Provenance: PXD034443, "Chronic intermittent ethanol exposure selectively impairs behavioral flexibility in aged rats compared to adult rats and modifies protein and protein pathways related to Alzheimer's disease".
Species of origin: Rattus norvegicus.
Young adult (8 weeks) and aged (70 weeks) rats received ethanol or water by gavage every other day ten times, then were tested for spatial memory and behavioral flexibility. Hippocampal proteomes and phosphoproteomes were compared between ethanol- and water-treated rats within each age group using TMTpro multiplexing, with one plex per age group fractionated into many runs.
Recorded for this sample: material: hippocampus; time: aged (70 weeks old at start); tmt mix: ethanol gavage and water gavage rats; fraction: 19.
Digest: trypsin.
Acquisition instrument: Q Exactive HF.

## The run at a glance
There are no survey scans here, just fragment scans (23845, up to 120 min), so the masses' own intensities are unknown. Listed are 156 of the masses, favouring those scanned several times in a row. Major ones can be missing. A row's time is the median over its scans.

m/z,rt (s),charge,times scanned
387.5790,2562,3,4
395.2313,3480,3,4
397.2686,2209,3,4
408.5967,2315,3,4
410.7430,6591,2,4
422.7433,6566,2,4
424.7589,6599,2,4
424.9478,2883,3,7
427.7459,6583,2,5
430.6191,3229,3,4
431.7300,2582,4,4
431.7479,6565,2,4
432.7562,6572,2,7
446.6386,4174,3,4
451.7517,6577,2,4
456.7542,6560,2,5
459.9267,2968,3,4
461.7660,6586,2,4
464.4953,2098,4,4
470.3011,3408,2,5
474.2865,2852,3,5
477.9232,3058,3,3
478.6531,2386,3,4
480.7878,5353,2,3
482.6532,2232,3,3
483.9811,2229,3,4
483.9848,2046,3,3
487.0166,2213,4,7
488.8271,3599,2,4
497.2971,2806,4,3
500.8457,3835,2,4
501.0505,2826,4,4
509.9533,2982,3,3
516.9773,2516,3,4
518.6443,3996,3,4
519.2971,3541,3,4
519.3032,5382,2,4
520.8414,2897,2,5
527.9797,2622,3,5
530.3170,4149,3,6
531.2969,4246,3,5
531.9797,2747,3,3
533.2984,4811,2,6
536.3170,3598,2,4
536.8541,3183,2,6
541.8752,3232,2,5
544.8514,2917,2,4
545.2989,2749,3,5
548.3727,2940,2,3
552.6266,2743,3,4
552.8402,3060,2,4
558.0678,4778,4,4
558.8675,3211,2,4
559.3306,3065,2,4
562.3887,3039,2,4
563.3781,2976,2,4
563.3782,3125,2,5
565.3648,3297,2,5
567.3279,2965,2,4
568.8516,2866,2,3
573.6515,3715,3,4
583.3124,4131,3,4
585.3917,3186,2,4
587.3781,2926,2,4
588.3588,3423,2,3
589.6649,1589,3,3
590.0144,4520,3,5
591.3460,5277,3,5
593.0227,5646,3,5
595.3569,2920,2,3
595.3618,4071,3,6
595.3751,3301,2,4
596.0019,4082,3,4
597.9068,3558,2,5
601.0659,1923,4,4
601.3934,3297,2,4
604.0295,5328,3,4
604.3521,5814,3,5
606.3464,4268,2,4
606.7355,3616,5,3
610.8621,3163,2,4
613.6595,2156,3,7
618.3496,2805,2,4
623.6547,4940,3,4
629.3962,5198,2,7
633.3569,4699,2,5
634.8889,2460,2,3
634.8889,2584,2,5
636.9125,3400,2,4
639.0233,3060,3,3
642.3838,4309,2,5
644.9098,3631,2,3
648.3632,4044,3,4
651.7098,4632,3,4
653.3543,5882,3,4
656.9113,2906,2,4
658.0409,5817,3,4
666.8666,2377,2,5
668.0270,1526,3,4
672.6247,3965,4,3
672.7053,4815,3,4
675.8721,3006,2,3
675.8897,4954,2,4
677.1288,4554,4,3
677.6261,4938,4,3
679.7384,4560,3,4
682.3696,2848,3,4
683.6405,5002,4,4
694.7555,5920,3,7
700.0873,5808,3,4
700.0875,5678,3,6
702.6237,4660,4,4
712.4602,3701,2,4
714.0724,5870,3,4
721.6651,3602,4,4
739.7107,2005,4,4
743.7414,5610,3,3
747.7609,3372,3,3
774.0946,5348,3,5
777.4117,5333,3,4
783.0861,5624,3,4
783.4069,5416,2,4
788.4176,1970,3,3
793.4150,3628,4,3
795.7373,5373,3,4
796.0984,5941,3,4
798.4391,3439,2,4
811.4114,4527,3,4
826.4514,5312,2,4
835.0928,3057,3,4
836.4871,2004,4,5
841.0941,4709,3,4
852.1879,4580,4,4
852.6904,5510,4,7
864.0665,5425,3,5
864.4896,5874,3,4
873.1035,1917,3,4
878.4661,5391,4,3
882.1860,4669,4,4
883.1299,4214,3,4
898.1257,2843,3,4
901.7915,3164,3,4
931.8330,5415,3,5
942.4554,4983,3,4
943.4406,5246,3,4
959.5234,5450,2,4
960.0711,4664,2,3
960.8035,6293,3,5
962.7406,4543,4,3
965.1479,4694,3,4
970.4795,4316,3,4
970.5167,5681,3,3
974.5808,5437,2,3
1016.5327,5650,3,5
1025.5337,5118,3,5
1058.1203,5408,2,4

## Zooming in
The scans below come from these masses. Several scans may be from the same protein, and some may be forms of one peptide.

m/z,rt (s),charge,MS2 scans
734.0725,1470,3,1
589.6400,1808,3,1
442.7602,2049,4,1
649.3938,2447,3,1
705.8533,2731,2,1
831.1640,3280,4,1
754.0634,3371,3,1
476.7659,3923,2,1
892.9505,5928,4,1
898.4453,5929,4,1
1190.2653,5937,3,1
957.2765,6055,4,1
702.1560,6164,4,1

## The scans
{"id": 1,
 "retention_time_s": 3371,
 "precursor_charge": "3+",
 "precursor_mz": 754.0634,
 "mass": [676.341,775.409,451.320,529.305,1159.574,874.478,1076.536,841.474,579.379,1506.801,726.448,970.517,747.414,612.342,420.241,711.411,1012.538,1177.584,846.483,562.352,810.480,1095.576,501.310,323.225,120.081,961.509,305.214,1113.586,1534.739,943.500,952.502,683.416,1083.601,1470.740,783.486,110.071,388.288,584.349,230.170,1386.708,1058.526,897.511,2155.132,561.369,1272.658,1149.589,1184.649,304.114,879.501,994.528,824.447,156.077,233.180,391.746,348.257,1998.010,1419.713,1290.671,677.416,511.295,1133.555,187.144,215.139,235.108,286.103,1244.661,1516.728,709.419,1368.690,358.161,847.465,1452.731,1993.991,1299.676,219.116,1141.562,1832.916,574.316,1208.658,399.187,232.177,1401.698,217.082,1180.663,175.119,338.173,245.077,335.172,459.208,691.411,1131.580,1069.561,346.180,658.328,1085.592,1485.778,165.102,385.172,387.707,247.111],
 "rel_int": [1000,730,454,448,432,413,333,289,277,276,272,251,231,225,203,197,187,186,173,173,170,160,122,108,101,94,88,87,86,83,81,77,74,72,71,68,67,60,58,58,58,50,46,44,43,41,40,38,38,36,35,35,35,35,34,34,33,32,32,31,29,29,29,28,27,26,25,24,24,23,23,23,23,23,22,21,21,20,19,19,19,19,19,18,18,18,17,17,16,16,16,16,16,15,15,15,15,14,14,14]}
Peak labels: 451.320 y1, 579.379 y2, 726.448 y3, 841.474 y4, 970.517 y5, 1083.601 y6, 1184.649 y7, 1299.676 y8, 1386.708 y9, 1485.778 y10, 529.305 b2, 676.341 b3, 775.409 b4, 874.478 b5, 961.509 b6, 1076.536 b7, 1177.584 b8, 1290.671 b9, 1419.713 b10, 1534.739 b11, 561.369 y2-H2O, 562.352 y2-NH3, 709.419 y3-NH3, 824.447 y4-NH3, 952.502 y5-H2O, 1368.690 y9-H2O, 511.295 b2-H2O, 612.342 b3-CH4SO, 658.328 b3-H2O, 711.411 b4-CH4SO, 810.480 b5-CH4SO, 897.511 b6-CH4SO, 943.500 b6-H2O, 1012.538 b7-CH4SO, 1058.526 b7-H2O, 1113.586 b8-CH4SO, 1159.574 b8-H2O, 1272.658 b9-H2O, 1401.698 b10-H2O, 1470.740 b11-CH4SO, 1516.728 b11-H2O, 501.310 a2, 747.414 a4, 846.483 a5, 1149.589 a8, 187.144 int(TL-CO), 215.139 int(TL), 217.082 int(DT), 219.116 int(M[+15.9949]V-CO), 245.077 int(ED), 247.111 int(M[+15.9949]V), 286.103 int(SDT-H2O), 304.114 int(SDT), 346.180 int(M[+15.9949]VV), 358.161 int(LED), 459.208 int(DTLE), 110.071 H immonium, 120.081 F immonium, 305.214 cleaved tag
Matches:
1. [+304.2071]-SHM[+15.9949]VVSDTLEDFQK[+304.2071] [firm, 99%]
Protein: Bifunctional glutamate/proline--tRNA ligase (Eprs1, A0A8I6GJ92)

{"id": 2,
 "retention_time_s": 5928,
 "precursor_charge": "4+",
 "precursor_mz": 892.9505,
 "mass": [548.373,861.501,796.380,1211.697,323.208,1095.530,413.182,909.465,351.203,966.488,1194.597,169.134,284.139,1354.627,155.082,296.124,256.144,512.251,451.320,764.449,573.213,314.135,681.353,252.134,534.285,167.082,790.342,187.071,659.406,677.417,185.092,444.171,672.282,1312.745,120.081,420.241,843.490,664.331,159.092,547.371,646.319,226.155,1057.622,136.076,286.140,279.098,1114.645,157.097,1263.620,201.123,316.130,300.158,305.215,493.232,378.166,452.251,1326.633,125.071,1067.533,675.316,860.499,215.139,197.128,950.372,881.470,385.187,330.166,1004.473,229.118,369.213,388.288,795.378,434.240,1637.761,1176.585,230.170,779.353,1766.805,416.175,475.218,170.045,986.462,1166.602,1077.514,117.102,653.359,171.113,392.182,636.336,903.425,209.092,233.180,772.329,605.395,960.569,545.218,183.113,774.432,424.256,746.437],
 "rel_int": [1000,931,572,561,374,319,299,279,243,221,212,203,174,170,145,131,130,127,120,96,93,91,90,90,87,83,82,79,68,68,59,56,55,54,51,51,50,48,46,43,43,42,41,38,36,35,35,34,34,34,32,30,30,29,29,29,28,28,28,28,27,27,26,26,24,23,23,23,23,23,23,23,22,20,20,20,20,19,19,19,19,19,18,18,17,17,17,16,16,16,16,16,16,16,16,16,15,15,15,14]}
Peak labels: 451.320 y1, 548.373 y2, 677.417 y3, 764.449 y4, 861.501 y5, 960.569 y6, 1057.622 y7, 1114.645 y8, 1211.697 y9, 1312.745 y10, 420.241 b1, 534.285 b2, 681.353 b3, 796.380 b4, 909.465 b5, 966.488 b6, 1095.530 b7, 1194.597 b8, 1354.627 b9, 1637.761 b11, 1766.805 b12, 659.406 y3-H2O, 746.437 y4-H2O, 843.490 y5-H2O, 664.331 b3-NH3, 779.353 b4-NH3, 1077.514 b7-H2O, 1176.585 b8-H2O, 653.359 a3, 881.470 a5, 1067.533 a7, 1166.602 a8, 1326.633 a9, 155.082 int(PG), 157.097 int(PS-CO), 167.082 int(PS-H2O), 169.134 int(PV-CO), 171.113 int(IG), 185.092 int(PS), 187.071 int(GE), 197.128 int(PV), 201.123 int(DI-CO), 215.139 int(LT), 229.118 int(DI), 252.134 int(PGP), 256.144 int(PW-CO), 279.098 int(YD), 284.139 int(PW), 286.140 int(DIG), 296.124 int(PSE-H2O), 300.158 int(IGE), 314.135 int(PSE), 316.130 int(WE), 330.166 int(DLT), 351.203 int(PGPV), 369.213 int(LTPG), 378.166 int(VYD), 392.182 int(EVY), 413.182 int(PWE), 444.171 int(C[+57.0215]PW), 493.232 int(YDLT), 512.251 int(PWEV), 573.213 int(C[+57.0215]PWE), 675.316 int(PWEVY), 790.342 int(PWEVYD), 120.081 F immonium, 136.076 Y immonium, 159.092 W immonium, 305.215 cleaved tag
Matches:
1. [+304.2071]-DNFDIGEVC[+57.0215]PWEVYDLTPGPVPSEPK[+304.2071] [firm, 99%]
Protein: Metabotropic glycine receptor (Gpr158, D4A6L0)

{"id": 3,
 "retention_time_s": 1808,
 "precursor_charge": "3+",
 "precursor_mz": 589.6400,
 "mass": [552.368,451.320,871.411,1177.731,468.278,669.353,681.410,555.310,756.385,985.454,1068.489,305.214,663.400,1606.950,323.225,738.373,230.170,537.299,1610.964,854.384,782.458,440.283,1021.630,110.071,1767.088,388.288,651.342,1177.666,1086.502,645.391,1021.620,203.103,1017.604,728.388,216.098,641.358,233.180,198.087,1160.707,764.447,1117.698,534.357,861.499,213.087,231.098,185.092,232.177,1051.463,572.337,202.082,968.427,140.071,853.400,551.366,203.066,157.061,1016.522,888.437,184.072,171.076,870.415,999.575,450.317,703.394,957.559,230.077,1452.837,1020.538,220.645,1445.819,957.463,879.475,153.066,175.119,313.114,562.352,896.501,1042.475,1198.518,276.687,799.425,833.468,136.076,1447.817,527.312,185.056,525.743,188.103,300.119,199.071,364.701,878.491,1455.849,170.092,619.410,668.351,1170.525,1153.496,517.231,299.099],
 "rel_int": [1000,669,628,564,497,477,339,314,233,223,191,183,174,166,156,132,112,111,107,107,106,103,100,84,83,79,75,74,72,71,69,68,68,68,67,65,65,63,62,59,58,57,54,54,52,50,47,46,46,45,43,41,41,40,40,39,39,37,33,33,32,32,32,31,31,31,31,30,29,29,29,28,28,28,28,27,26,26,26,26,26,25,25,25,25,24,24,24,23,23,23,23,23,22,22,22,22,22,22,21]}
Peak labels: 451.320 y1, 552.368 y2, 276.687 y2++, 681.410 y3, 782.458 y4, 896.501 y5, 468.278 b1, 555.310 b2, 669.353 b3, 756.385 b4, 871.411 b5, 985.454 b6, 1086.502 b7, 534.357 y2-H2O, 663.400 y3-H2O, 764.447 y4-H2O, 878.491 y5-H2O, 879.475 y5-NH3, 537.299 b2-H2O, 651.342 b3-H2O, 738.373 b4-H2O, 853.400 b5-H2O, 854.384 b5-NH3, 968.427 b6-NH3, 1068.489 b7-H2O, 1198.518 b8-NH3, 440.283 a1, 527.312 a2, 641.358 a3, 728.388 a4, 957.463 a6, 184.072 int(SN-H2O), 185.056 int(SD-H2O), 188.103 int(NT-CO), 198.087 int(NT-H2O), 202.082 int(SN), 203.066 int(SD), 203.103 int(TE-CO), 213.087 int(TE-H2O), 216.098 int(NT), 230.077 int(DN), 231.098 int(TE), 136.076 Y immonium, 305.214 cleaved tag
Matches:
1. [+304.2071]-YSNSDNTETK[+304.2071] [firm, 99%]
Protein: a variant or close relative of Metabotropic glycine receptor (Gpr158, D4A6L0)

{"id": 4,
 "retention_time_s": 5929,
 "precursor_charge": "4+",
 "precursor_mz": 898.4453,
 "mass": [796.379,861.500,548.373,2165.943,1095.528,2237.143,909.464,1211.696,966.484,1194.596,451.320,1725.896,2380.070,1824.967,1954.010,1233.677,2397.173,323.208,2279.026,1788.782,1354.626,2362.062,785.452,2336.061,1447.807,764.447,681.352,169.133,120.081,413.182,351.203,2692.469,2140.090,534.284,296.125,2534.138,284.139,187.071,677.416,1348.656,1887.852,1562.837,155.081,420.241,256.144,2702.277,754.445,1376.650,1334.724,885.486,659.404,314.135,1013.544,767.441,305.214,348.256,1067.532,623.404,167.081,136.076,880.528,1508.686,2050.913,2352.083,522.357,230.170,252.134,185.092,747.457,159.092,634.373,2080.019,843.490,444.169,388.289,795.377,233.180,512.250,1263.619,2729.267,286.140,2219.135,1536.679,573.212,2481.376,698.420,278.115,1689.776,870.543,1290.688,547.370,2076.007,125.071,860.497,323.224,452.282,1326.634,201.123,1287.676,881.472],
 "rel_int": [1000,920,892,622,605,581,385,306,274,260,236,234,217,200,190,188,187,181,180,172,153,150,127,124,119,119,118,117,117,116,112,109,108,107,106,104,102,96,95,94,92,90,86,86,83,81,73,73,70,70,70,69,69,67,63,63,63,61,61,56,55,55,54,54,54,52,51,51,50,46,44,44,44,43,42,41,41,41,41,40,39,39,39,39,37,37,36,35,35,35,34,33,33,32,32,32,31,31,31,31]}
Relative to scan 2, the neutral mass is about 21.98 Da heavier. Recurring here: scan 2's b8, b9, y1, y2, y3, y4, y5 and y9. Shifted by that mass: that scan's b12 to 1788.782.
Peak labels: 451.320 y1, 548.373 y2, 677.416 y3, 764.447 y4, 861.500 y5, 1211.696 y9, 1954.010 y15, 2140.090 y16, 2237.143 y17, 2397.173 y18, 420.241 b1, 534.284 b2, 681.352 b3, 796.379 b4, 909.464 b5, 966.484 b6, 1095.528 b7, 1194.596 b8, 1354.626 b9, 1788.782 b12, 1887.852 b13, 2050.913 b14, 2165.943 b15, 2279.026 b16, 2380.070 b17, 2534.138 b19, 659.404 y3-H2O, 843.490 y5-H2O, 2219.135 y17-H2O, 2362.062 b17-H2O, 881.472 a5, 1067.532 a7, 1326.634 a9, 2352.083 a17, 155.081 int(PG), 167.081 int(PS-H2O), 185.092 int(PS), 187.071 int(GE), 252.134 int(PGP), 256.144 int(PW-CO), 284.139 int(PW), 286.140 int(DIG), 296.125 int(PSE-H2O), 314.135 int(PSE), 351.203 int(PGPV), 444.169 int(C[+57.0215]PW), 120.081 F immonium, 136.076 Y immonium, 159.092 W immonium, 305.214 cleaved tag
Matches:
1. [+304.2071]-DNFDIGEVC[+57.0215]PWEVYDLTPGPVPSEPK[+304.2071] with a sodium ion in place of a proton (+21.982 Da); the site is not settled [good, 90%]
Protein: Metabotropic glycine receptor (Gpr158, D4A6L0)

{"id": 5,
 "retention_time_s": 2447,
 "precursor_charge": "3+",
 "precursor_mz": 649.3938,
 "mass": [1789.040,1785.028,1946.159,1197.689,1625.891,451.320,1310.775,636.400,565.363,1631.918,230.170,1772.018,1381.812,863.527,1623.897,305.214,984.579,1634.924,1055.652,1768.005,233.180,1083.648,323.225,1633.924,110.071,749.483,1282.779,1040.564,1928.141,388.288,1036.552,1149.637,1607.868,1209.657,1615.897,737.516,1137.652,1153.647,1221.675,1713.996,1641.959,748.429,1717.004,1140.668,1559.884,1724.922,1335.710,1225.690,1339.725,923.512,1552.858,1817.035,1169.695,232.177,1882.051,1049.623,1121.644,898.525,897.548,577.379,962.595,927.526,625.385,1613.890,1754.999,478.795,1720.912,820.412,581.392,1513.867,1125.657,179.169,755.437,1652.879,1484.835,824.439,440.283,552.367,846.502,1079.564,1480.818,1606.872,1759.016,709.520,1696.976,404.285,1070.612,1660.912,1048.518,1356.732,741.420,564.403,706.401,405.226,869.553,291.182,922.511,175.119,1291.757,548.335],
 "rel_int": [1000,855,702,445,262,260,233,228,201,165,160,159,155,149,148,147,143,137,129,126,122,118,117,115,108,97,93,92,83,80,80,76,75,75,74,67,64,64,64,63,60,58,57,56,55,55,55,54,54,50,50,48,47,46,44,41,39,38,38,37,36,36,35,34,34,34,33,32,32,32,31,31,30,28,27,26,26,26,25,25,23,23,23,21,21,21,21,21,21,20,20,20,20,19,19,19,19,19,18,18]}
Peak labels: 451.320 y1, 565.363 y2, 636.400 y3, 749.483 y4, 863.527 y5, 962.595 y6, 1049.623 y7, 1209.657 y8, 737.516 b1, 897.548 b2, 984.579 b3, 1083.648 b4, 1197.689 b5, 1310.775 b6, 1381.812 b7, 748.429 b8++, 548.335 y2-NH3, 846.502 y5-NH3, 709.520 a1, 869.553 a2, 1055.652 a4, 1169.695 a5, 1282.779 a6, 1946.159 parent, 305.214 cleaved tag
Matches:
1. [+304.2071]-K[+304.2071]C[+57.0215]SVNLANK[+304.2071] [firm, 99%]
Protein: Four and a half LIM domains protein 1 (Fhl1, Q9WUH4)

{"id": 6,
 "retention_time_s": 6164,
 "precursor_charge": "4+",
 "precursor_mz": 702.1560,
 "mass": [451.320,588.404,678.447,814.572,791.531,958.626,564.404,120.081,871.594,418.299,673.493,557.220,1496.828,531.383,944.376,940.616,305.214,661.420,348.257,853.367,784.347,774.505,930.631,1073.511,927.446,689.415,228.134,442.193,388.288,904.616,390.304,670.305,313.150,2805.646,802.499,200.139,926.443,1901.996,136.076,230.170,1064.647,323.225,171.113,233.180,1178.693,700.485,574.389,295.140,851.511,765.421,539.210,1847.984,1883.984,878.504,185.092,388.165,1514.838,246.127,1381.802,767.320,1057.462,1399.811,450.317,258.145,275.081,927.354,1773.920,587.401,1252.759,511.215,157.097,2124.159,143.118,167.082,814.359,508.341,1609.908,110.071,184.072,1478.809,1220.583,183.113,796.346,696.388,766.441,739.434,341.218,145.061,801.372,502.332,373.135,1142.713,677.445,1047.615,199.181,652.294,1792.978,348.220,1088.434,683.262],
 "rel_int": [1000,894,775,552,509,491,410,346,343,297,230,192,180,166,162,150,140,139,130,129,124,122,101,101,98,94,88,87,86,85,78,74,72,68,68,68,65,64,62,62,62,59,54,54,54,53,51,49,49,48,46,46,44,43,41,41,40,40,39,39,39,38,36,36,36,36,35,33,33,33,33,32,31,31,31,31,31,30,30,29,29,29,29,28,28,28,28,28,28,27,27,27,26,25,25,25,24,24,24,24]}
Peak labels: 451.320 y1, 564.404 y2, 678.447 y3, 791.531 y4, 904.616 y5, 1064.647 y6, 1178.693 y7, 1847.984 y13, 418.299 b1, 531.383 b2, 588.404 b3, 814.572 b5, 871.594 b6, 958.626 b7, 1142.713 b9, 1399.811 b11, 1514.838 b12, 1901.996 b15, 661.420 y3-NH3, 774.505 y4-NH3, 1047.615 y6-NH3, 940.616 b7-H2O, 1252.759 b10-H2O, 1381.802 b11-H2O, 1496.828 b12-H2O, 1609.908 b13-H2O, 1883.984 b15-H2O, 390.304 a1, 930.631 a7, 143.118 int(LG-CO), 145.061 int(GS), 157.097 int(SP-CO), 167.082 int(SP-H2O), 171.113 int(LG), 185.092 int(SP), 200.139 int(LN-CO), 228.134 int(LN), 258.145 int(LGS), 275.081 int(NC[+57.0215]), 295.140 int(PSQ-H2O), 313.150 int(PSQ), 341.218 int(IIN), 373.135 int(QED), 388.165 int(LNC[+57.0215]), 442.193 int(PSQE), 557.220 int(PSQED), 670.305 int(PSQEDL), 305.214 cleaved tag
Matches:
1. [+304.2071]-ILGILGSPSQEDLNC[+57.0215]IINLK[+304.2071] [firm, 99%]
Protein: Mitogen-activated protein kinase 1 (Mapk1, P63086)

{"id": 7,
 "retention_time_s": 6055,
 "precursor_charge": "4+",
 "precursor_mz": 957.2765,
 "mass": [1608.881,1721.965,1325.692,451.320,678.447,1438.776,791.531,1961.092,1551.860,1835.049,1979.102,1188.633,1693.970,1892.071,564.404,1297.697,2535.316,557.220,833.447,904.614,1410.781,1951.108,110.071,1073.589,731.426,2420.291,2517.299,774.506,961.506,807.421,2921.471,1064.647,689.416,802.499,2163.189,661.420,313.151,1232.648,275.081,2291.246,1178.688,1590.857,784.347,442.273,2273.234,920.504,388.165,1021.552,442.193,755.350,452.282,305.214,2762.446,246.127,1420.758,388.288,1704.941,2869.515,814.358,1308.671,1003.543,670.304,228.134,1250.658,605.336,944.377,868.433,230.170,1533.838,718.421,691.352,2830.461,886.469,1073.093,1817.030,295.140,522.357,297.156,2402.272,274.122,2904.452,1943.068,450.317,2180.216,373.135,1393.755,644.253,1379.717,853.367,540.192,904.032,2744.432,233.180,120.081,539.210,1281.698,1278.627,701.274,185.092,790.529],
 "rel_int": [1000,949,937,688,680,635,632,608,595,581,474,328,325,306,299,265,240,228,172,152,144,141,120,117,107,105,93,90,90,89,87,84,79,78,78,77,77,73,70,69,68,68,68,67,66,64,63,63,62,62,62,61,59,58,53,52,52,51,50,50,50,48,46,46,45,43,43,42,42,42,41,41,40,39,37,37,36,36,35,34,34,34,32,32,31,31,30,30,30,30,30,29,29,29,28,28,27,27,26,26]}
Compared with scan 6, this peptide measures about 1020.48 Da heavier. The peaks in common include scan 6's y1, y2, y3, y4, y5, y6 and y7. Shifted by that mass: scan 6's b1 to 1438.776 (b9 here), b2 to 1551.860 (b10 here), b3 to 1608.881 (b11 here), b5 to 1835.049 (b13 here), b6 to 1892.071 (b14 here).
Peak labels: 451.320 y1, 564.404 y2, 678.447 y3, 791.531 y4, 904.614 y5, 1064.647 y6, 1178.688 y7, 442.273 b1, 605.336 b2, 718.421 b3, 833.447 b4, 961.506 b5, 1188.633 b7, 1325.692 b8, 1438.776 b9, 1551.860 b10, 1608.881 b11, 1721.965 b12, 1835.049 b13, 1892.071 b14, 1979.102 b15, 2163.189 b17, 2291.246 b18, 2420.291 b19, 2535.316 b20, 2762.446 b22, 661.420 y3-NH3, 774.506 y4-NH3, 1308.671 b8-NH3, 1420.758 b9-H2O, 1533.838 b10-H2O, 1590.857 b11-H2O, 1704.941 b12-NH3, 1817.030 b13-H2O, 1961.092 b15-H2O, 1073.093 b17-H2O++, 1073.589 b17-NH3++, 2273.234 b18-H2O, 2402.272 b19-H2O, 2517.299 b20-H2O, 2744.432 b22-H2O, 2904.452 b23-H2O, 1297.697 a8, 1410.781 a9, 1693.970 a12, 1951.108 a15, 185.092 int(SP), 228.134 int(LN), 246.127 int(C[+57.0215]I-CO), 274.122 int(C[+57.0215]I), 275.081 int(NC[+57.0215]), 295.140 int(PSQ-H2O), 313.151 int(PSQ), 373.135 int(QED), 388.165 int(LNC[+57.0215]), 442.193 int(PSQE), 557.220 int(PSQED), 670.304 int(PSQEDL), 110.071 H immonium, 305.214 cleaved tag
Matches:
1. [+304.2071]-HYLDQLNHILGILGSPSQEDLNC[+57.0215]IINLK[+304.2071] [firm, 99%]
Protein: Mitogen-activated protein kinase 1 (Mapk1, P63086)

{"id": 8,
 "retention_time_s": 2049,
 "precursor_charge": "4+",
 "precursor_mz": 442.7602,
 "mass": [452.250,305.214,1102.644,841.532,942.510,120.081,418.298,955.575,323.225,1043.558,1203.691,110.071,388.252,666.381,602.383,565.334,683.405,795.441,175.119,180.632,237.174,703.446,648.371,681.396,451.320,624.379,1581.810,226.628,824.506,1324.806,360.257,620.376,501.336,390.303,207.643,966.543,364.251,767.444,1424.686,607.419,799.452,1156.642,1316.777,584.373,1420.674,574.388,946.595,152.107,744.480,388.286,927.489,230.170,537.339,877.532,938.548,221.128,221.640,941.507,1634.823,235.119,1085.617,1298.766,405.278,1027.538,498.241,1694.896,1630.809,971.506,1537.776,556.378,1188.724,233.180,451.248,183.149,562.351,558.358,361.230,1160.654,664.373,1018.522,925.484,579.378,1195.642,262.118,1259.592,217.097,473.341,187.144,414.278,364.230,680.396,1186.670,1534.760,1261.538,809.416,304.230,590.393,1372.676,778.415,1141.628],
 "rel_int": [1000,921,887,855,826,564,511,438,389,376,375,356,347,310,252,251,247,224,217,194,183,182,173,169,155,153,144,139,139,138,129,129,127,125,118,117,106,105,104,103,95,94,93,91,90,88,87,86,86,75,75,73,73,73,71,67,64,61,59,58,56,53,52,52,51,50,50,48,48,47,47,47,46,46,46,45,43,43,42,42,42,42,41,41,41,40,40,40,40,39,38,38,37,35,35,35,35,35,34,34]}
Peak labels: 175.119 y1, 607.419 y2, 744.480 y3, 841.532 y4, 955.575 y5, 1102.644 y6, 1203.691 y7, 1316.777 y8, 452.250 b1, 565.334 b2, 666.381 b3, 927.489 b5, 590.393 y2-NH3, 364.230 y3-NH3++, 824.506 y4-NH3, 938.548 y5-NH3, 1085.617 y6-NH3, 1186.670 y7-NH3, 1298.766 y8-H2O, 501.336 b2-CH4SO, 602.383 b3-CH4SO, 648.371 b3-H2O, 795.441 b4-H2O, 537.339 a2, 235.119 int(PH), 262.118 int(FN), 110.071 H immonium, 120.081 F immonium, 305.214 cleaved tag
Matches:
1. [+304.2071]-M[+15.9949]LTFNPHK[+304.2071]R [firm, 99%]
Protein: Mitogen-activated protein kinase 1 (Mapk1, P63086)

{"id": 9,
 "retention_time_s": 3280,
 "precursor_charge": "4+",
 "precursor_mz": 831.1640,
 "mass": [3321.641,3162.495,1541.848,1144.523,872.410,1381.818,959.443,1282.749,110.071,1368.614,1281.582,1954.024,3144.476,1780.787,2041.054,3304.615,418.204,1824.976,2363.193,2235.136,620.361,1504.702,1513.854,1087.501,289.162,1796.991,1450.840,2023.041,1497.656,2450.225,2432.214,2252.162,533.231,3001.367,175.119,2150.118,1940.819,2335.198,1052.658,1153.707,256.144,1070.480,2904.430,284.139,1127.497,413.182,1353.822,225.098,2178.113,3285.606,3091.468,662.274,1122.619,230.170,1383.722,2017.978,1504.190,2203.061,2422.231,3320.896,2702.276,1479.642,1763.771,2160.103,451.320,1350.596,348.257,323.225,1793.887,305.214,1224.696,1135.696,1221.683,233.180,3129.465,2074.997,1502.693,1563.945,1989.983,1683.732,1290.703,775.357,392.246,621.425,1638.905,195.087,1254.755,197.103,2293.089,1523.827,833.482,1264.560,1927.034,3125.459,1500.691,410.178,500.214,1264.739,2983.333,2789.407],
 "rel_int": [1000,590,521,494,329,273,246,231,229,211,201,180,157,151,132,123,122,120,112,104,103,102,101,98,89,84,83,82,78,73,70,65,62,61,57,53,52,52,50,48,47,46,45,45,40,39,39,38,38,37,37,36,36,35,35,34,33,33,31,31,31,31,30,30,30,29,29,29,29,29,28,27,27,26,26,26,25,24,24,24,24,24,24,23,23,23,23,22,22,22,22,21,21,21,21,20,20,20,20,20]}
Peak labels: 175.119 y1, 289.162 y2, 418.204 y3, 533.231 y4, 662.274 y5, 775.357 y6, 872.410 y7, 959.443 y8, 1087.501 y9, 1144.523 y10, 1281.582 y11, 1368.614 y12, 1497.656 y13, 1683.732 y14, 1780.787 y15, 1940.819 y16, 2702.276 y20, 392.246 b1, 620.361 b3, 1052.658 b4, 1153.707 b5, 1282.749 b6, 1381.818 b7, 1541.848 b8, 1638.905 b9, 1824.976 b10, 1954.024 b11, 2041.054 b12, 2178.113 b13, 2235.136 b14, 2363.193 b15, 2450.225 b16, 2789.407 b19, 2904.430 b20, 1070.480 y9-NH3, 1127.497 y10-NH3, 1264.560 y11-NH3, 1350.596 y12-H2O, 1479.642 y13-H2O, 1763.771 y15-NH3, 1135.696 b5-H2O, 1264.739 b6-H2O, 1523.827 b8-H2O, 2023.041 b12-H2O, 2160.103 b13-H2O, 2432.214 b16-H2O, 1254.755 a6, 1353.822 a7, 1513.854 a8, 1796.991 a10, 2150.118 a13, 2335.198 a15, 2422.231 a16, 3321.641 parent, 195.087 int(HG), 197.103 int(SH-CO), 225.098 int(SH), 256.144 int(PW-CO), 284.139 int(PW), 410.178 int(SHGQ), 413.182 int(PWE), 500.214 int(PWES), 110.071 H immonium, 305.214 cleaved tag
Matches:
1. [+304.2071]-SIDK[+304.2071]TEVC[+57.0215]PWESHGQSPLEDENR [firm, 99%]
Protein: Metabotropic glycine receptor (Gpr158, D4A6L0)

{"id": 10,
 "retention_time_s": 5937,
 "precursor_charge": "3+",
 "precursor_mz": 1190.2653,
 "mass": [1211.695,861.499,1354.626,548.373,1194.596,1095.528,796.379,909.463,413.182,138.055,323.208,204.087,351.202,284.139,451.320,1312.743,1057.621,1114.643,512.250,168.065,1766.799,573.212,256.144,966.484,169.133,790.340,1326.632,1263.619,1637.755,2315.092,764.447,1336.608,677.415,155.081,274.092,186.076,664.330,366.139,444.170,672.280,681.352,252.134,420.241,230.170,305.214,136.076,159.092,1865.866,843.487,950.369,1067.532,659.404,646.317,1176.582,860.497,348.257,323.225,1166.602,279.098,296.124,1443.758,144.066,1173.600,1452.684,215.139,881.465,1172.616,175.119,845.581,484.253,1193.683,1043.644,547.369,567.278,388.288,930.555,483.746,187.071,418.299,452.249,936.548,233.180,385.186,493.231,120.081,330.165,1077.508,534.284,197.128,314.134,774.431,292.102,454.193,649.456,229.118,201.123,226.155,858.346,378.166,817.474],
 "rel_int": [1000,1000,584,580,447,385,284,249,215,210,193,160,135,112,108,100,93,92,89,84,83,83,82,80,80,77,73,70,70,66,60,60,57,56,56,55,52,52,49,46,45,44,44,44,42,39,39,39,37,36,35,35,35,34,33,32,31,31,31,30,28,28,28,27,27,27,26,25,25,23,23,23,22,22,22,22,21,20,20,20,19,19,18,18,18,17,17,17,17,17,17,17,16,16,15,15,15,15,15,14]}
The same neutral mass as scan 2, at another charge and at about the same time. Recurring here: scan 2's y2, y3, y4, y5, y7, y8, y9 and y10.
Peak labels: 451.320 y1, 548.373 y2, 677.415 y3, 764.447 y4, 861.499 y5, 1057.621 y7, 1114.643 y8, 1211.695 y9, 1312.743 y10, 420.241 b1, 534.284 b2, 681.352 b3, 796.379 b4, 909.463 b5, 966.484 b6, 1095.528 b7, 1194.596 b8, 1354.626 b9, 1637.755 b11, 1766.799 b12, 1865.866 b13, 659.404 y3-H2O, 843.487 y5-H2O, 1193.683 y9-H2O, 664.330 b3-NH3, 1077.508 b7-H2O, 1176.582 b8-H2O, 1336.608 b9-H2O, 881.465 a5, 1067.532 a7, 1166.602 a8, 1326.632 a9, 155.081 int(PG), 169.133 int(PV-CO), 187.071 int(GE), 197.128 int(PV), 201.123 int(DI-CO), 215.139 int(LT), 229.118 int(DI), 252.134 int(PGP), 256.144 int(PW-CO), 279.098 int(YD), 284.139 int(PW), 296.124 int(PSE-H2O), 314.134 int(PSE), 330.165 int(DLT), 351.202 int(PGPV), 378.166 int(VYD), 413.182 int(PWE), 444.170 int(C[+57.0215]PW), 493.231 int(YDLT), 512.250 int(PWEV), 573.212 int(C[+57.0215]PWE), 790.340 int(PWEVYD), 120.081 F immonium, 136.076 Y immonium, 159.092 W immonium, 305.214 cleaved tag
Matches:
1. [+304.2071]-DNFDIGEVC[+57.0215]PWEVYDLTPGPVPSEPK[+304.2071] [firm, 99%]
Protein: Metabotropic glycine receptor (Gpr158, D4A6L0)

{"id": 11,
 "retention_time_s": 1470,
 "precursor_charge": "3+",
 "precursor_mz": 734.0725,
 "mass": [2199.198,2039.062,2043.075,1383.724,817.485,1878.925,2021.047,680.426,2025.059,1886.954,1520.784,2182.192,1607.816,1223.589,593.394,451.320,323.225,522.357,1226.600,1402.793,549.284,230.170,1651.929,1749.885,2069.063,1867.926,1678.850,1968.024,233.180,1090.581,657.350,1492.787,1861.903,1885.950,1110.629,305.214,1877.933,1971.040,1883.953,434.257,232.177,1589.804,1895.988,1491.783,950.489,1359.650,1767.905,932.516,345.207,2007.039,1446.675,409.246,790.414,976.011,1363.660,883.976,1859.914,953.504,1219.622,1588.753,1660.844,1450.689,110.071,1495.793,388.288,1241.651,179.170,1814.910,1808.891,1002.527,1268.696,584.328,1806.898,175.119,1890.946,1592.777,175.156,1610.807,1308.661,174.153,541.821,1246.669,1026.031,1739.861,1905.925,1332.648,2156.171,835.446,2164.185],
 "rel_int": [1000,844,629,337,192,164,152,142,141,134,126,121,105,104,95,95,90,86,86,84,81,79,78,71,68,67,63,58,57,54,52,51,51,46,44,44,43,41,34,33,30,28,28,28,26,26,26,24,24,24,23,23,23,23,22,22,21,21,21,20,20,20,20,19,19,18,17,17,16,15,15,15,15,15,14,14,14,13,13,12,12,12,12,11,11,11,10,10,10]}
Peak labels: 451.320 y1, 522.357 y2, 593.394 y3, 680.426 y4, 817.485 y5, 409.246 y5++, 932.516 y6, 1090.581 y8, 1219.622 y9, 1651.929 y10, 883.976 y11++, 434.257 b1, 549.284 b2, 1110.629 b4, 584.328 b5++, 1268.696 b6, 1383.724 b7, 1520.784 b8, 1607.816 b9, 1678.850 b10, 1749.885 b11, 1589.804 b9-H2O, 1660.844 b10-H2O, 1492.787 a8, 110.071 H immonium, 305.214 cleaved tag
Matches:
1. [+304.2071]-EDK[+304.2071]EGTDHSAAK[+304.2071] [firm, 99%]
Protein: Metabotropic glycine receptor (Gpr158, D4A6L0)

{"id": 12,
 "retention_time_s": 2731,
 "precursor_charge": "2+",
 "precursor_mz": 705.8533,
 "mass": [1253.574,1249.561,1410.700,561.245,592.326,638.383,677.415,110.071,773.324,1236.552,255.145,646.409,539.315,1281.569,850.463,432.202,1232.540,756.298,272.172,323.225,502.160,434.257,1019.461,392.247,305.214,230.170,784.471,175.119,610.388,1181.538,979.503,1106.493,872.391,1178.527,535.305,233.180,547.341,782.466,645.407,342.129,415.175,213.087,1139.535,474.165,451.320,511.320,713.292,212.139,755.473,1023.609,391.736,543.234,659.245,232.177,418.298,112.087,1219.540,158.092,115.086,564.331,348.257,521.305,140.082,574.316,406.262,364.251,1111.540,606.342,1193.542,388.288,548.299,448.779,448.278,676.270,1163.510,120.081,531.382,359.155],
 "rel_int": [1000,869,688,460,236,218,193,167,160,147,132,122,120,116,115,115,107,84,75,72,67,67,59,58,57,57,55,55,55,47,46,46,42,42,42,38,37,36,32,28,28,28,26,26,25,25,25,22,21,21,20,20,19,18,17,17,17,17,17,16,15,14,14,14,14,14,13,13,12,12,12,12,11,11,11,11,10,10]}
Peak labels: 175.119 y1, 272.172 y2, 432.202 y3, 561.245 y4, 676.270 y5, 773.324 y6, 872.391 y7, 1019.461 y8, 392.247 b1, 539.315 b2, 638.383 b3, 850.463 b5, 979.503 b6, 1139.535 b7, 158.092 y1-NH3, 255.145 y2-NH3, 415.175 y3-NH3, 543.234 y4-H2O, 659.245 y5-NH3, 756.298 y6-NH3, 521.305 b2-H2O, 364.251 a1, 511.320 a2, 610.388 a3, 1111.540 a7, 1410.700 parent, 342.129 int(PDE), 502.160 int(PDEC[+57.0215]), 112.087 R-NH3 immonium, 120.081 F immonium, 305.214 cleaved tag
Matches:
1. [+304.2071]-SFVPDEC[+57.0215]PR [firm, 99%]
Protein: Peptidyl-prolyl cis-trans isomerase FKBP9 (Fkbp9, Q66H94)

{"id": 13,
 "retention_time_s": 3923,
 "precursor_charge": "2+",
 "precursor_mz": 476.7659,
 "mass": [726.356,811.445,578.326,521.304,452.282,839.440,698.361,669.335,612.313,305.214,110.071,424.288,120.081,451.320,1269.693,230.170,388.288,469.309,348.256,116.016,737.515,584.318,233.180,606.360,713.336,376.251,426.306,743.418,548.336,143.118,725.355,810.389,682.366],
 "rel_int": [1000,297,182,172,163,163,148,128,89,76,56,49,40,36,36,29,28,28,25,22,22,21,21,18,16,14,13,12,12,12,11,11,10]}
Peak labels: no ion series assigned
Matches: not identified

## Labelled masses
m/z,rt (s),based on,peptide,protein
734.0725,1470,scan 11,[+304.2071]-EDK[+304.2071]EGTDHSAAK[+304.2071],Gpr158
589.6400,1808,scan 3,[+304.2071]-YSNSDNTETK[+304.2071],a variant or close relative of Gpr158
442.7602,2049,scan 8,[+304.2071]-M[+15.9949]LTFNPHK[+304.2071]R,Mapk1
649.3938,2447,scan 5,[+304.2071]-K[+304.2071]C[+57.0215]SVNLANK[+304.2071],Fhl1
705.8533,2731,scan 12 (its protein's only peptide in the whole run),[+304.2071]-SFVPDEC[+57.0215]PR,Fkbp9 (rests on one peptide)
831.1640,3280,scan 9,[+304.2071]-SIDK[+304.2071]TEVC[+57.0215]PWESHGQSPLEDENR,Gpr158
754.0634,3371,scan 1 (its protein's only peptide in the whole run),[+304.2071]-SHM[+15.9949]VVSDTLEDFQK[+304.2071],Eprs1 (rests on one peptide)
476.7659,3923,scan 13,unknown,-
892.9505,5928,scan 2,[+304.2071]-DNFDIGEVC[+57.0215]PWEVYDLTPGPVPSEPK[+304.2071],Gpr158
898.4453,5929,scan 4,[+304.2071]-DNFDIGEVC[+57.0215]PWEVYDLTPGPVPSEPK[+304.2071] with a sodium ion in place of a proton (+21.982 Da); the site is not settled,Gpr158
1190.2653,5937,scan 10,[+304.2071]-DNFDIGEVC[+57.0215]PWEVYDLTPGPVPSEPK[+304.2071],Gpr158
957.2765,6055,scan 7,[+304.2071]-HYLDQLNHILGILGSPSQEDLNC[+57.0215]IINLK[+304.2071],Mapk1
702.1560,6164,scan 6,[+304.2071]-ILGILGSPSQEDLNC[+57.0215]IINLK[+304.2071],Mapk1

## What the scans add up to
- Scans 2, 3, 4, 9, 10 and 11: 4 peptides of Metabotropic glycine receptor (Gpr158, D4A6L0) or of its close relatives.
- Scans 6, 7 and 8: 3 peptides of Mitogen-activated protein kinase 1 (Mapk1, P63086). These scans cover residues 230-257 and 291-299 of its 358 residues.